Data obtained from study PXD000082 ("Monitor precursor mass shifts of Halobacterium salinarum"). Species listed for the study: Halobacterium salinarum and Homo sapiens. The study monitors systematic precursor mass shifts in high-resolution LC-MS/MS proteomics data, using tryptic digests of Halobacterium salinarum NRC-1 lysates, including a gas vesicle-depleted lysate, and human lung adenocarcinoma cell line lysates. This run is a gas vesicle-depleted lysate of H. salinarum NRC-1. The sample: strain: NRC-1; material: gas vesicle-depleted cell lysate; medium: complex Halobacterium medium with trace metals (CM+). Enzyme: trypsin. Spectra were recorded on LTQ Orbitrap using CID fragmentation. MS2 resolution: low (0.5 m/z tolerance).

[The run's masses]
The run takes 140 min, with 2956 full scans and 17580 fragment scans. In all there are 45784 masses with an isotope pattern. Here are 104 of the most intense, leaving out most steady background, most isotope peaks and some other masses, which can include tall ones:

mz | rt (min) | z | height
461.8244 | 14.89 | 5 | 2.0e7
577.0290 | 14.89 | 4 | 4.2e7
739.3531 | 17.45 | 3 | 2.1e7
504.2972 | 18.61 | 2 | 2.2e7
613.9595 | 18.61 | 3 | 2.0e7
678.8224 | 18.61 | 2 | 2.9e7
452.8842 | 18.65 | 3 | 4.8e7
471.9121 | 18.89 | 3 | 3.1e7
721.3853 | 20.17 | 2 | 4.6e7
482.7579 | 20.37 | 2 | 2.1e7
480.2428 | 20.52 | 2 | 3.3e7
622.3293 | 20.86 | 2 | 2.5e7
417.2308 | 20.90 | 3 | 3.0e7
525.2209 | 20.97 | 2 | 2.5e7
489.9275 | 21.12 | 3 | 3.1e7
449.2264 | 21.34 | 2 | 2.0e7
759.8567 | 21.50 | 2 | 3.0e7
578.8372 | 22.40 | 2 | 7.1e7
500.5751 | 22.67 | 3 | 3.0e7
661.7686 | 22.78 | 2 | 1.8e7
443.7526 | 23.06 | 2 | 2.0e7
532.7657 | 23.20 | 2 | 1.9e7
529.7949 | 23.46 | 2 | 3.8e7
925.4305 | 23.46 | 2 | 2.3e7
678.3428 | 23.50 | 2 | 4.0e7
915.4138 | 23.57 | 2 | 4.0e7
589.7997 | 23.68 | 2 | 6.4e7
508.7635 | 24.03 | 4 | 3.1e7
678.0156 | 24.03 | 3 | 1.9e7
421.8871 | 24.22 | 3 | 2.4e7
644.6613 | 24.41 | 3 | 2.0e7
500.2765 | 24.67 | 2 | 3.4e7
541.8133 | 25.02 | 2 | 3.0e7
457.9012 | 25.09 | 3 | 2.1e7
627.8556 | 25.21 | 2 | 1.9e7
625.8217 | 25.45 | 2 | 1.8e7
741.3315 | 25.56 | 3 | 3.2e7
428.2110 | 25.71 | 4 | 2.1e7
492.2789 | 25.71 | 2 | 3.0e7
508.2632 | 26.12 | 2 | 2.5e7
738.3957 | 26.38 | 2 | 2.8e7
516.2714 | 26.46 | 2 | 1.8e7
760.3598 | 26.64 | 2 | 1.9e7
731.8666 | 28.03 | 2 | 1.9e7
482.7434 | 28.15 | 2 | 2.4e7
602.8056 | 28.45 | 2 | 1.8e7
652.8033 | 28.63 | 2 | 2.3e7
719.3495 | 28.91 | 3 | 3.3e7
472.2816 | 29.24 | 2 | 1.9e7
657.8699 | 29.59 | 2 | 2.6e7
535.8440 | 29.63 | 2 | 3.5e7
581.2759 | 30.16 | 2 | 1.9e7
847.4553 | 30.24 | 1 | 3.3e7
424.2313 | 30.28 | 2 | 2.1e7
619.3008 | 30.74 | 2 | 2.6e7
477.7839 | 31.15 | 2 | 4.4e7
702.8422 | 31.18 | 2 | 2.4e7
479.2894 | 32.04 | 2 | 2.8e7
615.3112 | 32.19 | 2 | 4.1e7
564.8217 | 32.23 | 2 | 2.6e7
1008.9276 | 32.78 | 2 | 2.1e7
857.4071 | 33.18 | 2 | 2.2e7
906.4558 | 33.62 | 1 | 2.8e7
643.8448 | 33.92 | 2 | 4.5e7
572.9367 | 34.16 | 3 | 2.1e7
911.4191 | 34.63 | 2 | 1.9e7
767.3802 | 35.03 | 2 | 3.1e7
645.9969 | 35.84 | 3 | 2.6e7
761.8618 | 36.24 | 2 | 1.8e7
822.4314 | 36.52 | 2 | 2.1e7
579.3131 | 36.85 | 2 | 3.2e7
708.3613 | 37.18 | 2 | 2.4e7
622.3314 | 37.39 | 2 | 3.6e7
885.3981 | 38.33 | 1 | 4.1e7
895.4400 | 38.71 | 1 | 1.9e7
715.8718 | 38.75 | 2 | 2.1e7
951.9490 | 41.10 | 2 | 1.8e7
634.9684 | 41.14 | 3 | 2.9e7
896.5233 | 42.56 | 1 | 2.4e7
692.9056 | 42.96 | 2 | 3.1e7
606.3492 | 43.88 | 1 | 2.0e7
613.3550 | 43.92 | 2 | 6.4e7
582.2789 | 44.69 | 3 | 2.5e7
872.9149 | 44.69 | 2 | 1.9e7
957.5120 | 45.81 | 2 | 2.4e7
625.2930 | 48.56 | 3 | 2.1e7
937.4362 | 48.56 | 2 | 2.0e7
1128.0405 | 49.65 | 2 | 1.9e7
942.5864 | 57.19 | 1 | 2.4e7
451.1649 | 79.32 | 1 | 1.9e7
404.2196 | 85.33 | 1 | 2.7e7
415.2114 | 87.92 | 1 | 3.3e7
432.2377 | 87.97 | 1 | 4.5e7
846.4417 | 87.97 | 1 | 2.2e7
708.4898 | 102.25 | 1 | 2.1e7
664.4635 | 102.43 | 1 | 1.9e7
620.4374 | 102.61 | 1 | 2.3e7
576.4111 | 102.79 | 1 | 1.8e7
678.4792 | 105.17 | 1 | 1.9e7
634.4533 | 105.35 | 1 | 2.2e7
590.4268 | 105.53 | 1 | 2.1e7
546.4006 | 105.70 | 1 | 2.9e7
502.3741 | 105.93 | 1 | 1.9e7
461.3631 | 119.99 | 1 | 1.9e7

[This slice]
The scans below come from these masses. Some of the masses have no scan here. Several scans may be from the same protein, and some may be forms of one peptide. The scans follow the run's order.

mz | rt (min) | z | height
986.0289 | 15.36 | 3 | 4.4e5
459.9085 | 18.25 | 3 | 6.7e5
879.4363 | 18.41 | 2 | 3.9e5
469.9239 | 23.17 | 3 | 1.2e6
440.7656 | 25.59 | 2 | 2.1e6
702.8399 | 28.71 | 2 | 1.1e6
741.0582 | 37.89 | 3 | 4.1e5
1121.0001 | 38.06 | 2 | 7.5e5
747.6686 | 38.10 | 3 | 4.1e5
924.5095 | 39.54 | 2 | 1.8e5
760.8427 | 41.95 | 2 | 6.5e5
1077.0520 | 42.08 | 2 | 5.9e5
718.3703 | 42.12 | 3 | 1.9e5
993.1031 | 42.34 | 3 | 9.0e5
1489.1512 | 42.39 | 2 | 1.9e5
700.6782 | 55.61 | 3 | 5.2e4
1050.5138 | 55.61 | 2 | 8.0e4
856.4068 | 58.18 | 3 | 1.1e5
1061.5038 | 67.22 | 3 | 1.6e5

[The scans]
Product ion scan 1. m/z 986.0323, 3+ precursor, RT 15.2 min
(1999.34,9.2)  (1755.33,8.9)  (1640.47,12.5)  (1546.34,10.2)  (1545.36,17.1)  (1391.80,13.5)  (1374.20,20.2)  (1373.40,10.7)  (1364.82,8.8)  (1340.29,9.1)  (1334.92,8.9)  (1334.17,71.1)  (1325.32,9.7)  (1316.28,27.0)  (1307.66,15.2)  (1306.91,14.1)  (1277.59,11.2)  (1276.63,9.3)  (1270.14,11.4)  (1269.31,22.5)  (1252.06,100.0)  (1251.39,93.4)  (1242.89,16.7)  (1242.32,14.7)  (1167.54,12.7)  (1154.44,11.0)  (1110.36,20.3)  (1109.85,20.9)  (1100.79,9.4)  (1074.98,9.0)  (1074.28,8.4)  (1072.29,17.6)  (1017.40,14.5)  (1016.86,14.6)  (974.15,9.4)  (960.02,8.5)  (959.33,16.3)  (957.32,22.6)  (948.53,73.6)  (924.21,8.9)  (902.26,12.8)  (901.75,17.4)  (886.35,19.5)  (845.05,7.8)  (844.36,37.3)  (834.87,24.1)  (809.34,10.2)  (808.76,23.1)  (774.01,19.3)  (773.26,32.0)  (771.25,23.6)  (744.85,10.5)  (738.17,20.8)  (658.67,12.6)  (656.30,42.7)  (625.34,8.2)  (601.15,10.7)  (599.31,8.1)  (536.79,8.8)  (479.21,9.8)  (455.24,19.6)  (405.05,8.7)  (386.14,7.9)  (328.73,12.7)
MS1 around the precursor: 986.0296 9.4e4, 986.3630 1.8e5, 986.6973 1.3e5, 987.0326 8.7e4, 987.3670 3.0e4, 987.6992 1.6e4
What each peak is: 405.05 = y3, 599.31 = y5, 656.30 = y6, 328.73 = y6++, 771.25 = y7, 386.14 = y7++, 886.35 = y8, 957.32 = y9, 479.21 = y9++, 1072.29 = y10, 536.79 = y10++, 601.15 = y11++, 658.67 = y12++, 744.85 = y14++, 1545.36 = y15, 773.26 = y15++, 808.76 = y16++, 844.36 = y17++, 901.75 = y18++, 959.33 = y19++, 1016.86 = y20++, 1074.28 = y21++, 1109.85 = y22++, 1167.54 = y23++, 1251.39 = y25++, 834.87 = y25+++, 1373.40 = y27++, 948.53 = y28+++, 455.24 = b4, 738.17 = b7, 809.34 = b8, 924.21 = b9, 1154.44 = b11, 1269.31 = b12, 1340.29 = b13, 1640.47 = b17, 1276.63 = b26++, 1334.17 = b27++, 1391.80 = b28++, 1100.79 = y22-H2O++, 1242.32 = y25-H2O++, 1306.91 = y26-H2O++, 1316.28 = y12 or y26++, 1270.14 = b12 13C, 1546.34 = y15 13C
Likeliest peptide: LPDEPADADDDDAAGGDDEDADDGGHDDR
Certainty: near certain, 99%

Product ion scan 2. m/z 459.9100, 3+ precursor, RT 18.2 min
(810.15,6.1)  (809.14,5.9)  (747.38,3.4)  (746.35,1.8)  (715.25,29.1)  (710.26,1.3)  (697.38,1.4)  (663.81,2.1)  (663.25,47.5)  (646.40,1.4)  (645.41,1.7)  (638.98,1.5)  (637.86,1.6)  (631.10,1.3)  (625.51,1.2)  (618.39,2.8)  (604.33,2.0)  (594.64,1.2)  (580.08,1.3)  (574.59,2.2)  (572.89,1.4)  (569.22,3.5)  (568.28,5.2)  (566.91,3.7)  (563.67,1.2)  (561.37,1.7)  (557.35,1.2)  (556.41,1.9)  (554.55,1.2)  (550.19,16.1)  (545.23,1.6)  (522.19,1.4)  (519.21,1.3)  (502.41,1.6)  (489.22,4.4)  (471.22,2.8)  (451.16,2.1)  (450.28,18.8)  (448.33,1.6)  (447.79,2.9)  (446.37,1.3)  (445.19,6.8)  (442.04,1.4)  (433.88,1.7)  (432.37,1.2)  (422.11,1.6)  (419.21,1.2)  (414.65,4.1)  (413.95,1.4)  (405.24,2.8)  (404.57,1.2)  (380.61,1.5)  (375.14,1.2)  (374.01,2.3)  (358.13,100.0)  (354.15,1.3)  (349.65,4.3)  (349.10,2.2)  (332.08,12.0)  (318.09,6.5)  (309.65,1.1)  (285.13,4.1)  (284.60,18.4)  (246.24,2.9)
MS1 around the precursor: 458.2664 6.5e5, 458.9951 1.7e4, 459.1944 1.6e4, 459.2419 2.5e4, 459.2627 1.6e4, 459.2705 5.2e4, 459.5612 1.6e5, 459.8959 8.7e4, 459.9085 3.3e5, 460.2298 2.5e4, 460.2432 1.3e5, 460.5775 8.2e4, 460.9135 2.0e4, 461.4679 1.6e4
What each peak is: 246.24 = y2, 489.22 = y4, 618.39 = y5, 715.25 = y6, 358.13 = y6++, 414.65 = y7++, 550.19 = b5, 663.25 = b6, 332.08 = b6++, 445.19 = b8++, 566.91 = b10++, 471.22 = y4-H2O
Likeliest peptide: AHLEVLPENEAR
Certainty: near certain, 99%

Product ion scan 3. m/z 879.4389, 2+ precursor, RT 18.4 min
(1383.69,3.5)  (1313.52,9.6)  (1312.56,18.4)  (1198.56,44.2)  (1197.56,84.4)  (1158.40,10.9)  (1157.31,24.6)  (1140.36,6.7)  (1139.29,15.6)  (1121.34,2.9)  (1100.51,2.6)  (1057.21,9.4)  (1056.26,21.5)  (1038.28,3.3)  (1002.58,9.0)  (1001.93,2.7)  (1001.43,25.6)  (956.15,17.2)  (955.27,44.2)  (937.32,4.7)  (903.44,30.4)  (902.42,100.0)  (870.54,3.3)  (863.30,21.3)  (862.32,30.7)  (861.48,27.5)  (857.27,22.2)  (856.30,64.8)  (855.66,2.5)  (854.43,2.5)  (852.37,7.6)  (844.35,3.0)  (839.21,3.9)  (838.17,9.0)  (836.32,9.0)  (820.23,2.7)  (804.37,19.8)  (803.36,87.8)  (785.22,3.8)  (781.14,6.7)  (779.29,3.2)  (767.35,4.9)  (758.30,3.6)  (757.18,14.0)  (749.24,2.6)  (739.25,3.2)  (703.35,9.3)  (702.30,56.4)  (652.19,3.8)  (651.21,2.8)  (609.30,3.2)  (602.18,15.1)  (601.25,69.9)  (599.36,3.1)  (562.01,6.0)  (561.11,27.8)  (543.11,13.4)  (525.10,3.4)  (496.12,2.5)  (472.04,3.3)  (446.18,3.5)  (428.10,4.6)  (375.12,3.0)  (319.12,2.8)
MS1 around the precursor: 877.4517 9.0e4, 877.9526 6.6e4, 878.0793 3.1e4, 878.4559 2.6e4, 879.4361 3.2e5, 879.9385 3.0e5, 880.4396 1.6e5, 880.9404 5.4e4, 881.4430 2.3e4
What each peak is: 319.12 = y3, 601.25 = y6, 702.30 = y7, 803.36 = y8, 902.42 = y9, 1001.43 = y10, 1100.51 = y11, 1197.56 = y12, 599.36 = y12++, 1312.56 = y13, 1383.69 = y14, 375.12 = b4, 446.18 = b5, 561.11 = b6, 757.18 = b8, 856.30 = b9, 955.27 = b10, 428.10 = b5-H2O, 543.11 = b6-H2O, 739.25 = b8-H2O, 937.32 = b10-H2O, 562.01 = b6 13C, 602.18 = y6 13C, 703.35 = y7 13C, 758.30 = b8 13C, 804.37 = y8 13C, 857.27 = b9 13C, 903.44 = y9 13C, 956.15 = b10 13C, 1198.56 = y12 13C, 1313.52 = y13 13C
Likeliest peptide: TSDAADPVVVTTPNASGR
Certainty: near certain, 99%

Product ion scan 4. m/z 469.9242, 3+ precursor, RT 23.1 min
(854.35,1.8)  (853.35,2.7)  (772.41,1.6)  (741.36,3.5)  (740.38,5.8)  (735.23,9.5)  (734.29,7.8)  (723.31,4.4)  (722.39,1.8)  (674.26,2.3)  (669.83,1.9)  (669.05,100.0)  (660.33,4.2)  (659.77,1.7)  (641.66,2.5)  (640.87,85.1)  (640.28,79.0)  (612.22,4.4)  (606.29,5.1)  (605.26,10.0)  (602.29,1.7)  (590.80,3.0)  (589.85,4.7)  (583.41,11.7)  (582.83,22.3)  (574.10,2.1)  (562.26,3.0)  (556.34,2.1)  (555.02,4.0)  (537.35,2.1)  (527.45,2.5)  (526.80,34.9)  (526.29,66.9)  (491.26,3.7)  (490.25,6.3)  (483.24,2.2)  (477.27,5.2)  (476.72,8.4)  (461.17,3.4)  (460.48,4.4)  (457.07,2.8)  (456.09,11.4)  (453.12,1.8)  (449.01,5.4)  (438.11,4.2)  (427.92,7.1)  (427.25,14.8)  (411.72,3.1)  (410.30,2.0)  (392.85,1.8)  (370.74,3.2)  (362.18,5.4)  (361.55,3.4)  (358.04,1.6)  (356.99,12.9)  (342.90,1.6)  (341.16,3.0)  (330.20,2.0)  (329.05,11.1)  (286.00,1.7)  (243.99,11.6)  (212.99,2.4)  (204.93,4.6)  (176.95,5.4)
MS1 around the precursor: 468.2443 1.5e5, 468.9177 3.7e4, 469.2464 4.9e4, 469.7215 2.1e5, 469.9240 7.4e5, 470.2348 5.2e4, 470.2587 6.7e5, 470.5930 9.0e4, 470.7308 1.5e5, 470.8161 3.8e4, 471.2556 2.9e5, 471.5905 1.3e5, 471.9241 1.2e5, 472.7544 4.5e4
What each peak is: no ion series assigned
Likeliest peptide: no reliable match

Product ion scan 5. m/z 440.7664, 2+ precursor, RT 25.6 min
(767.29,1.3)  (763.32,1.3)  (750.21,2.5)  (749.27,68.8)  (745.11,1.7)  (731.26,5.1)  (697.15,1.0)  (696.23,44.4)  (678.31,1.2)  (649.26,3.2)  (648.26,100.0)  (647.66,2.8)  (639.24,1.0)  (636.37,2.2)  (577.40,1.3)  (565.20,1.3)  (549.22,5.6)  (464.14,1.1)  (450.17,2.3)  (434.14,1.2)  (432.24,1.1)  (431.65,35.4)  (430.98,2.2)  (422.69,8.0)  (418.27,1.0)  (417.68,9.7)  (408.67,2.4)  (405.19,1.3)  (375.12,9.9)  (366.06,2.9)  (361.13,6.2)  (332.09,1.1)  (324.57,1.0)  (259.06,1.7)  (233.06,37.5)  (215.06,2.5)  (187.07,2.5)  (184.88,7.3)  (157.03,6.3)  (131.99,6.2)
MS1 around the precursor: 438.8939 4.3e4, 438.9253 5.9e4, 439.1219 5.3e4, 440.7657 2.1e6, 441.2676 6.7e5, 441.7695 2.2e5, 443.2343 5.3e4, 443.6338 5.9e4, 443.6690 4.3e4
What each peak is: 131.99 = y1, 233.06 = y2, 332.09 = y3, 696.23 = y7, 184.88 = b2, 450.17 = b5, 549.22 = b6, 648.26 = b7, 749.27 = b8, 375.12 = b8++, 215.06 = y2-H2O, 731.26 = b8-H2O, 157.03 = a2, 431.65 = precursor-H2O++, 649.26 = b7 13C, 697.15 = y7 13C, 750.21 = b8 13C
Likeliest peptide: ALGAHVVTL
Certainty: near certain, 99%

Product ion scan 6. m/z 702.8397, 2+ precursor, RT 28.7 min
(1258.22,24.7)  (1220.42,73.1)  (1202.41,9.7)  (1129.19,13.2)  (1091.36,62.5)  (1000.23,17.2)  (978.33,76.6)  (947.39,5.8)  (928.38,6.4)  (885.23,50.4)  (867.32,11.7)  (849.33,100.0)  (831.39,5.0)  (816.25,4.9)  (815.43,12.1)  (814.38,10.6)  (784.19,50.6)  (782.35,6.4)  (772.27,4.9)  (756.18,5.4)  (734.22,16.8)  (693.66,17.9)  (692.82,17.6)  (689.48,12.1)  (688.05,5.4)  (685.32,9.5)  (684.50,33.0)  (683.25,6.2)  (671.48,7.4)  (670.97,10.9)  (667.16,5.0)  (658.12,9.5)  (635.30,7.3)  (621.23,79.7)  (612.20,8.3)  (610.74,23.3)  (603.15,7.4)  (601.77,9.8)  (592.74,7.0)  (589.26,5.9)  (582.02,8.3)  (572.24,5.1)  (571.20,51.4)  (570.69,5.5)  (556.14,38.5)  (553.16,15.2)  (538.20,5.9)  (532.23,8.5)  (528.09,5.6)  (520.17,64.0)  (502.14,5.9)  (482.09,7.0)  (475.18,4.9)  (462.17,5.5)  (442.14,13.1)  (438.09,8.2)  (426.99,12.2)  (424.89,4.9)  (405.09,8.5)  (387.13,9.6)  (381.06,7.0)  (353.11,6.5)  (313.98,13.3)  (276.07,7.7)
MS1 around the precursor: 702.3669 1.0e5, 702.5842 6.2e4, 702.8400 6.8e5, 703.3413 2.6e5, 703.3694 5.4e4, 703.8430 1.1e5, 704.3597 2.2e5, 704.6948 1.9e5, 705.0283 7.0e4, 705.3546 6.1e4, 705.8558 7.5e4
What each peak is: 276.07 = y2, 405.09 = y3, 520.17 = y4, 621.23 = y5, 734.22 = y6, 849.33 = y7, 978.33 = y8, 1091.36 = y9, 1220.42 = y10, 610.74 = y10++, 667.16 = y11++, 313.98 = b3, 426.99 = b4, 556.14 = b5, 670.97 = b6, 784.19 = b7, 885.23 = b8, 1000.23 = b9, 1129.19 = b10, 1258.22 = b11, 387.13 = y3-H2O, 502.14 = y4-H2O, 603.15 = y5-H2O, 831.39 = y7-H2O, 1202.41 = y10-H2O, 601.77 = y10-H2O++, 538.20 = b5-H2O, 867.32 = b8-H2O, 528.09 = a5, 756.18 = a7, 693.66 = precursor-H2O++
Likeliest peptide: AIELEDITDEEK
Certainty: near certain, 99%

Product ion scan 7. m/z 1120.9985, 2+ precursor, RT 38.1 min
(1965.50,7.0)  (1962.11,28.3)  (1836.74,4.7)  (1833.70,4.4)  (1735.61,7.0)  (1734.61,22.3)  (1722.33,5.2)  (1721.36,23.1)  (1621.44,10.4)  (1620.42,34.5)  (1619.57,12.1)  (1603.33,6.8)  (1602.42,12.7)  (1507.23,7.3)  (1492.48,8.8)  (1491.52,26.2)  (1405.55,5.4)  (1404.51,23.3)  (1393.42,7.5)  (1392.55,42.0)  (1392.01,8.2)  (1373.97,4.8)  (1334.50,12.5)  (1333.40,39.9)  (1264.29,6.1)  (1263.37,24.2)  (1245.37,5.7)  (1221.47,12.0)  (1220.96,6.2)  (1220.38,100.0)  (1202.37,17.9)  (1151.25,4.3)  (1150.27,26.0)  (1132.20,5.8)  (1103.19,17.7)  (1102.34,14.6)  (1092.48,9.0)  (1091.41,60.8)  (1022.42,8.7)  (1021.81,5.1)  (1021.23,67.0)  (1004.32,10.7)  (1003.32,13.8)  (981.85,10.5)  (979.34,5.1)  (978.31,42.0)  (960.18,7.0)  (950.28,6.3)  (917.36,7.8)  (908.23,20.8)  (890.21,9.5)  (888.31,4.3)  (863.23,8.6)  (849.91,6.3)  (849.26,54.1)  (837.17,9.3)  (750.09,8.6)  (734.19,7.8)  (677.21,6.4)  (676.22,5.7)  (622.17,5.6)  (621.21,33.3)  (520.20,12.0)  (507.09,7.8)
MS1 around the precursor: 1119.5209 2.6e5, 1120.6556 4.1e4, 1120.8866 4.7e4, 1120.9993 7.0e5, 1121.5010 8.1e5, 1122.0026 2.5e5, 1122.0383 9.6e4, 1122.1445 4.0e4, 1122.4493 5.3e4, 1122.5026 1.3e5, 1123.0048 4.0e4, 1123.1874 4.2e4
Compared with scan 6, the neutral mass is about 836.32 Da heavier. Shared peaks include that scan's y4, y5, y6, y7, y8, y9 and y10. Moved by the same mass: that scan's b3 to 1150.27 (b10 here), b4 to 1263.37 (b11 here), b5 to 1392.55 (b12 here), b7 to 1620.42 (b14 here), b9 to 1836.74 (b16 here).
What each peak is: 520.20 = y4, 621.21 = y5, 734.19 = y6, 849.26 = y7, 978.31 = y8, 1091.41 = y9, 1220.38 = y10, 1333.40 = y11, 1404.51 = y12, 1491.52 = y13, 1619.57 = y14, 1734.61 = y15, 1833.70 = y16, 917.36 = y16++, 981.85 = y17++, 507.09 = b4, 750.09 = b6, 837.17 = b7, 908.23 = b8, 1021.23 = b9, 1150.27 = b10, 1263.37 = b11, 1392.55 = b12, 1620.42 = b14, 1836.74 = b16, 960.18 = y8-H2O, 1202.37 = y10-H2O, 890.21 = b8-H2O, 1003.32 = b9-H2O, 1132.20 = b10-H2O, 1245.37 = b11-H2O, 979.34 = y8 13C, 1004.32 = b9-H2O 13C, 1092.48 = y9 13C, 1151.25 = b10 13C, 1264.29 = b11 13C, 1334.50 = y11 13C, 1393.42 = b12 13C, 1405.55 = y12 13C, 1492.48 = y13 13C, 1621.44 = b14 13C, 1735.61 = y15 13C
Likeliest peptide: DYEVDQSAIELEDITDEEK
Certainty: near certain, 99%

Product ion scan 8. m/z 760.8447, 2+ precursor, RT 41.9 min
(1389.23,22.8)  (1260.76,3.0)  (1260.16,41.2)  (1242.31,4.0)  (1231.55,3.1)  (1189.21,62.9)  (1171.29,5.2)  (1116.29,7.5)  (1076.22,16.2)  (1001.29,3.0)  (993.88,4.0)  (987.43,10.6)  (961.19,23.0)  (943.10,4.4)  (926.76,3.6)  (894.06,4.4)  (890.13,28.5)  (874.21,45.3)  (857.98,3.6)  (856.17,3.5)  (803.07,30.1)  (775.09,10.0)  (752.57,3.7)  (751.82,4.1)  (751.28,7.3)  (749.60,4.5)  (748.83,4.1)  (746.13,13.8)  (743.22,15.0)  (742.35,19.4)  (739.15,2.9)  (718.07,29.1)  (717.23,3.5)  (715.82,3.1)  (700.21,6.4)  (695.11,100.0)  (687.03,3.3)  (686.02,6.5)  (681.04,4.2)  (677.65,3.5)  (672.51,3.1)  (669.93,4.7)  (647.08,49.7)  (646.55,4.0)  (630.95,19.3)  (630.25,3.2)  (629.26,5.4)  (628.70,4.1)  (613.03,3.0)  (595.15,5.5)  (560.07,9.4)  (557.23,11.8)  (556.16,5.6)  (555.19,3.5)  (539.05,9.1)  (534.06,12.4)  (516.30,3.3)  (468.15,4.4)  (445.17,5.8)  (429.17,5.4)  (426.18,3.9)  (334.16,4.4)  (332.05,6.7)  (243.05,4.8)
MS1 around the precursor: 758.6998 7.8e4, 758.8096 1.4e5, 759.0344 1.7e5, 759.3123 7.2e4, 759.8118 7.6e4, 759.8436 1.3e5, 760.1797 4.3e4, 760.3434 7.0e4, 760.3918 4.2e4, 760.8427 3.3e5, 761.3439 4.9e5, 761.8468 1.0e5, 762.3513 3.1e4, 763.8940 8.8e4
What each peak is: 332.05 = y3, 647.08 = y6, 775.09 = y7, 746.13 = b7, 874.21 = b8, 1189.21 = b11, 1260.16 = b12, 1389.23 = b13, 468.15 = b5-H2O, 856.17 = b8-H2O, 1171.29 = b11-H2O, 1242.31 = b12-H2O, 718.07 = a7
Likeliest peptide: EAVDAEMQTVDAEI
Certainty: likely, 75%
Lower-ranked matches: other (long shot, 25%)

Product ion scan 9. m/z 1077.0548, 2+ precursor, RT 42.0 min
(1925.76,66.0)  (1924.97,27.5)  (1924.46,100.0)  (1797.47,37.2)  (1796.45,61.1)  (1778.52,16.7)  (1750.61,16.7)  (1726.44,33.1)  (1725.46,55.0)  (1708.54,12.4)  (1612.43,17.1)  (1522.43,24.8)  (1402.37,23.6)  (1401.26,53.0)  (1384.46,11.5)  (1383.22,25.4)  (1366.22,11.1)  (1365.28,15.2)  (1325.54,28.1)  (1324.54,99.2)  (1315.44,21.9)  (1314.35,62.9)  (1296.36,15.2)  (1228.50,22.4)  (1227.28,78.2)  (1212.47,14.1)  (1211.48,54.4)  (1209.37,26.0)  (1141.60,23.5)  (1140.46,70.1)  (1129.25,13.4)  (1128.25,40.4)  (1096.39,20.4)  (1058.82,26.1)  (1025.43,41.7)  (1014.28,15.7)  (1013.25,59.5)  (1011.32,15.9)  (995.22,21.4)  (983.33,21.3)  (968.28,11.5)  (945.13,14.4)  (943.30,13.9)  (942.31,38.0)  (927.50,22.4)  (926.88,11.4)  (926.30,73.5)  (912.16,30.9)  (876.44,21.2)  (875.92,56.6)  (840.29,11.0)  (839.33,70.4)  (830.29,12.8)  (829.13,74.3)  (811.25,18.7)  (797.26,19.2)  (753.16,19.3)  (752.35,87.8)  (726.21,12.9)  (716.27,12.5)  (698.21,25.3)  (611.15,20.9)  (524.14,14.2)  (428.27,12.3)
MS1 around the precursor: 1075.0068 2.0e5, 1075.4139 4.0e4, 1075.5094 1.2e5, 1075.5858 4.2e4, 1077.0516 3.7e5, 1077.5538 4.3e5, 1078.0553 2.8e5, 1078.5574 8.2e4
What each peak is: 428.27 = y4, 752.35 = y7, 839.33 = y8, 926.30 = y9, 1025.43 = y10, 1140.46 = y11, 1211.48 = y12, 1324.54 = y13, 1750.61 = y17, 875.92 = y17++, 829.13 = b8, 942.31 = b9, 1013.25 = b10, 1128.25 = b11, 1227.28 = b12, 1314.35 = b13, 1612.43 = b16, 1725.46 = b17, 1011.32 = b20++, 524.14 = y5-NH3, 811.25 = b8-H2O, 995.22 = b10-H2O, 1209.37 = b12-H2O, 1296.36 = b13-H2O, 1708.54 = b17-NH3, 753.16 = y7 13C, 830.29 = b8 13C, 840.29 = y8 13C, 943.30 = b9 13C, 1014.28 = b10 13C, 1129.25 = b11 13C, 1141.60 = y11 13C, 1212.47 = y12 13C, 1315.44 = b13 13C, 1325.54 = y13 13C, 1726.44 = b17 13C
Likeliest peptide: TDADPDTILADVSSPNIAKPL
Certainty: near certain, 99%

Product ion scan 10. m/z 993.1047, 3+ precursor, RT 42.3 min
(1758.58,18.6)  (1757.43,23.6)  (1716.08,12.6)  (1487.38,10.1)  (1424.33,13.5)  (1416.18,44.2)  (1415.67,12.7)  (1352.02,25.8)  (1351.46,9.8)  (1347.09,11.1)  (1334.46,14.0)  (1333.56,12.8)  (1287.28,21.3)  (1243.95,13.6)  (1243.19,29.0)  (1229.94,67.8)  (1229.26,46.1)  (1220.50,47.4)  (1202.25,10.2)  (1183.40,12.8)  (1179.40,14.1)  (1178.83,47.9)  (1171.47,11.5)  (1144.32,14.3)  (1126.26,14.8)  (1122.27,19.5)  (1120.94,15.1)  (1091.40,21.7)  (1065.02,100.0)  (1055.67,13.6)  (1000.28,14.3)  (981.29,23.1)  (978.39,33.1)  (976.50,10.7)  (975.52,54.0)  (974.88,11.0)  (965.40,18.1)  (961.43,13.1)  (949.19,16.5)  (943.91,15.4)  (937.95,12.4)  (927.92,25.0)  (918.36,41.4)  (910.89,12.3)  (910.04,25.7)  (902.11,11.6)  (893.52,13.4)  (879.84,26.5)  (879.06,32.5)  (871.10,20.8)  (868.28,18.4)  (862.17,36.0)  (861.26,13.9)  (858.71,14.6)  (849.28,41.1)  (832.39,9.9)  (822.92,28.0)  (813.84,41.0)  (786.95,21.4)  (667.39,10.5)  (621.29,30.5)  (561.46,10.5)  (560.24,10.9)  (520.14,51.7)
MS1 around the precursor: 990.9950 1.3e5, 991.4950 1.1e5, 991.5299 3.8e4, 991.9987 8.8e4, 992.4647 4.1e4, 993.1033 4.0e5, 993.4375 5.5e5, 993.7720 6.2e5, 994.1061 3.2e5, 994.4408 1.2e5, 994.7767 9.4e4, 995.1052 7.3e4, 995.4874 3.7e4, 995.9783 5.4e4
Relative to scan 7, this peptide measures about 736.31 Da heavier. The peaks in common include that scan's y4, y5, y7, y8, y9, y10 and y11.
What each peak is: 520.14 = y4, 621.29 = y5, 849.28 = y7, 978.39 = y8, 1091.40 = y9, 1220.50 = y10, 1333.56 = y11, 667.39 = y11++, 868.28 = y15++, 1120.94 = y19++, 1144.32 = b11, 822.92 = b16++, 879.06 = b17++, 943.91 = b18++, 1000.28 = b19++, 1065.02 = b20++, 1122.27 = b21++, 1178.83 = b22++, 1229.94 = b23++, 1287.28 = b24++, 1352.02 = b25++, 1416.18 = b26++, 1126.26 = b11-H2O, 813.84 = b16-H2O++
Likeliest peptide: AATSDAGYDYEVDQSAIELEDITDEEK
Certainty: very likely, 90%

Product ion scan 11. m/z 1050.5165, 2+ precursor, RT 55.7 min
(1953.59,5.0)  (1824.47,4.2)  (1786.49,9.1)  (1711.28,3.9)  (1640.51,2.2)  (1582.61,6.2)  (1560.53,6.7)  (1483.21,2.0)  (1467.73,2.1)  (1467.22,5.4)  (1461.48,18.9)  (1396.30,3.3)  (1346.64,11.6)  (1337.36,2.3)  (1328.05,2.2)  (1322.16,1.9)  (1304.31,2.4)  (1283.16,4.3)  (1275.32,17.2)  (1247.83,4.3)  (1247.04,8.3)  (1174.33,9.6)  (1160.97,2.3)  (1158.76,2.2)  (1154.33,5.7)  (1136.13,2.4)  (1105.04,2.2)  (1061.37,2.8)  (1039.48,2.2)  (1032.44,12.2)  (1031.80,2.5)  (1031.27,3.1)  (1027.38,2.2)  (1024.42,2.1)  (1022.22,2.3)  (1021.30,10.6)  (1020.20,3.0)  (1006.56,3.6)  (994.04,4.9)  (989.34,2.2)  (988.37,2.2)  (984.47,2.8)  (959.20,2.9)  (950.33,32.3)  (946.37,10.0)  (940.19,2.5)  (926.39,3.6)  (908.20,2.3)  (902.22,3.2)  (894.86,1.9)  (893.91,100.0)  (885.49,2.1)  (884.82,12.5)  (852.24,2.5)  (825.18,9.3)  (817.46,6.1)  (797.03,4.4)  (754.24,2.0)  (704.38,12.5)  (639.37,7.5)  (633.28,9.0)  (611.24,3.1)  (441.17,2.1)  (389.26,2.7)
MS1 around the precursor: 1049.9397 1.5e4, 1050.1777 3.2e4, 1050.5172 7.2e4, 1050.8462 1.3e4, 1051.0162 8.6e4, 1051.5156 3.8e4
What each peak is: 389.26 = y3, 633.28 = y5, 704.38 = y6, 817.46 = y7, 946.37 = y8, 1061.37 = y9, 1174.33 = y10, 1275.32 = y11, 1346.64 = y12, 1461.48 = y13, 1560.53 = y14, 1786.49 = y16, 893.91 = y16++, 950.33 = y17++, 639.37 = b6, 754.24 = b7, 825.18 = b8, 926.39 = b9, 1039.48 = b10, 1154.33 = b11, 1396.30 = b13, 1467.73 = b14, 1582.61 = b15, 1953.59 = b18, 884.82 = y16-H2O++, 908.20 = b9-H2O, 1021.30 = b10-H2O, 611.24 = a6, 1022.22 = b10-H2O 13C
Likeliest peptide: AELPEVDATLDELADELEK
Certainty: near certain, 99%

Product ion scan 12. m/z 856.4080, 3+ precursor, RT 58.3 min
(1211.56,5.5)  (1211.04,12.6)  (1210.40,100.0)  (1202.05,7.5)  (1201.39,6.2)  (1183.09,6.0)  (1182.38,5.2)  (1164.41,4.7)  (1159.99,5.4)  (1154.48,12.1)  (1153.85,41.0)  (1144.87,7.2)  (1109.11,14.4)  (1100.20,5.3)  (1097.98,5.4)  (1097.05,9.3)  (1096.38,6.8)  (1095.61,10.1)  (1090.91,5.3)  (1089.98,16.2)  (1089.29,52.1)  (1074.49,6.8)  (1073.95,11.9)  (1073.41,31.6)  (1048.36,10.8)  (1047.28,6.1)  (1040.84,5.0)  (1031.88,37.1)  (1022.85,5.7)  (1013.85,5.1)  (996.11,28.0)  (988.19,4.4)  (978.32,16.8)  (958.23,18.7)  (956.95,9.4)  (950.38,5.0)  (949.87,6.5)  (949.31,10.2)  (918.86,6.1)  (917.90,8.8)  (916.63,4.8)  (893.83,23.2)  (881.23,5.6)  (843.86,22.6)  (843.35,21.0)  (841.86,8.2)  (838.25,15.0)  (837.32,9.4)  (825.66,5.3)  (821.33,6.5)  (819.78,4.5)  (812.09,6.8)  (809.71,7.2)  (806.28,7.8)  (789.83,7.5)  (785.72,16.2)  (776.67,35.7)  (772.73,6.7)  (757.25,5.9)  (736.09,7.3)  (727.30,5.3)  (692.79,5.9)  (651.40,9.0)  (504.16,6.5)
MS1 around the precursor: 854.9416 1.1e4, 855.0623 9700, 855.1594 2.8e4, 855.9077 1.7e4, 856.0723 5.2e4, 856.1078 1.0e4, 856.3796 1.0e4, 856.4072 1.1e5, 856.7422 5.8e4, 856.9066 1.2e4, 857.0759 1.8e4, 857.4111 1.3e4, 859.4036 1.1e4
What each peak is: 504.16 = y4, 651.40 = y5, 1095.61 = y9, 692.79 = b12++, 785.72 = b14++, 843.86 = b15++, 893.83 = b16++, 1031.88 = b18++, 1089.29 = b19++, 1153.85 = b20++, 1210.40 = b21++
Likeliest peptide: RDELADIEAEIESVDTEFDELK as its M+1 isotope
Certainty: near certain, 99%

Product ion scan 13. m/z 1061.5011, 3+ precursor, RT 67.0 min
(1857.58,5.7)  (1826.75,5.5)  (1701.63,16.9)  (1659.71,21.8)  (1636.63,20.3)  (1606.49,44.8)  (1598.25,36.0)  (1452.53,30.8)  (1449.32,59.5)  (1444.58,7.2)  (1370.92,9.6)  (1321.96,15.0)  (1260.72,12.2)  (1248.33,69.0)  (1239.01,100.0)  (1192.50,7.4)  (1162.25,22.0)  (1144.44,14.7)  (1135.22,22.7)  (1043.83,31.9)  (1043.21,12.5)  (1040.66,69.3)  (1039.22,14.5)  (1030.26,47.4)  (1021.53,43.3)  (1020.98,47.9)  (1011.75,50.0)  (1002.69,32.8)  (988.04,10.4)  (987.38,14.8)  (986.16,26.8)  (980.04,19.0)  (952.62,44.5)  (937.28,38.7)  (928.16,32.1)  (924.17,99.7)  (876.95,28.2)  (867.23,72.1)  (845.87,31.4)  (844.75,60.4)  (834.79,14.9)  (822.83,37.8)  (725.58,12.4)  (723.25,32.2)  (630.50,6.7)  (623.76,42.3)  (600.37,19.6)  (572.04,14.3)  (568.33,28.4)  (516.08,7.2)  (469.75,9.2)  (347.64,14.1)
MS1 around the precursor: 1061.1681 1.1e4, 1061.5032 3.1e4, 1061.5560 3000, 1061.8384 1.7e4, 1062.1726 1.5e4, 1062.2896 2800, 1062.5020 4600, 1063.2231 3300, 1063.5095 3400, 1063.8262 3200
What each peak is: no ion series assigned
Likeliest peptide: no reliable match

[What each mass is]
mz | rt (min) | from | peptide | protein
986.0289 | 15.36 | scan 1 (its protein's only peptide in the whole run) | LPDEPADADDDDAAGGDDEDADDGGHDDR | TRAM domain-containing protein (Q9HNC6) (rests on one peptide)
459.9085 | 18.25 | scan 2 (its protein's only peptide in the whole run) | AHLEVLPENEAR | idsA (rests on one peptide)
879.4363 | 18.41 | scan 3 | TSDAADPVVVTTPNASGR | pmu2
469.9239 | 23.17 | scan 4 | not assigned | -
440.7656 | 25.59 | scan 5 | ALGAHVVTL | pmu2
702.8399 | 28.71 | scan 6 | AIELEDITDEEK | argS
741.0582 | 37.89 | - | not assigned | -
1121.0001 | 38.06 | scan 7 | DYEVDQSAIELEDITDEEK | argS
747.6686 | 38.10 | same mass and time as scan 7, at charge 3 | DYEVDQSAIELEDITDEEK | argS
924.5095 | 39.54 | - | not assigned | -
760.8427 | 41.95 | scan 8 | EAVDAEMQTVDAEI (uncertain) | smc1, if the peptide is right
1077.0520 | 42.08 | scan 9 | TDADPDTILADVSSPNIAKPL | argS
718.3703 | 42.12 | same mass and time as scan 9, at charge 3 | TDADPDTILADVSSPNIAKPL | argS
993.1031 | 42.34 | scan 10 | AATSDAGYDYEVDQSAIELEDITDEEK | argS
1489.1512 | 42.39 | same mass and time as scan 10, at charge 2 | AATSDAGYDYEVDQSAIELEDITDEEK | argS
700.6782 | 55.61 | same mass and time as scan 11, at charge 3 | AELPEVDATLDELADELEK | smc1
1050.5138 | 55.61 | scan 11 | AELPEVDATLDELADELEK | smc1
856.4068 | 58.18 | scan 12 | RDELADIEAEIESVDTEFDELK as its M+1 isotope | smc1
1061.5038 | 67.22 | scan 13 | not assigned | -

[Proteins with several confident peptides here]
- Scans 3 and 5: 2 peptides of Phosphomannomutase (pmu2, Q9HR19). These scans cover residues 195-203 and 274-291 of its 460 residues.
- Scans 6, 7, 9 and 10: 4 peptides of Arginine--tRNA ligase (argS, Q9HHN2). These scans cover residues 15-41 and 118-138 of its 631 residues.
- Scans 11 and 12: 2 peptides of Chromosome partition protein Smc (smc1, Q9HS95). These scans cover residues 385-406 and 456-474 of its 1190 residues. Scan 8 may belong here too.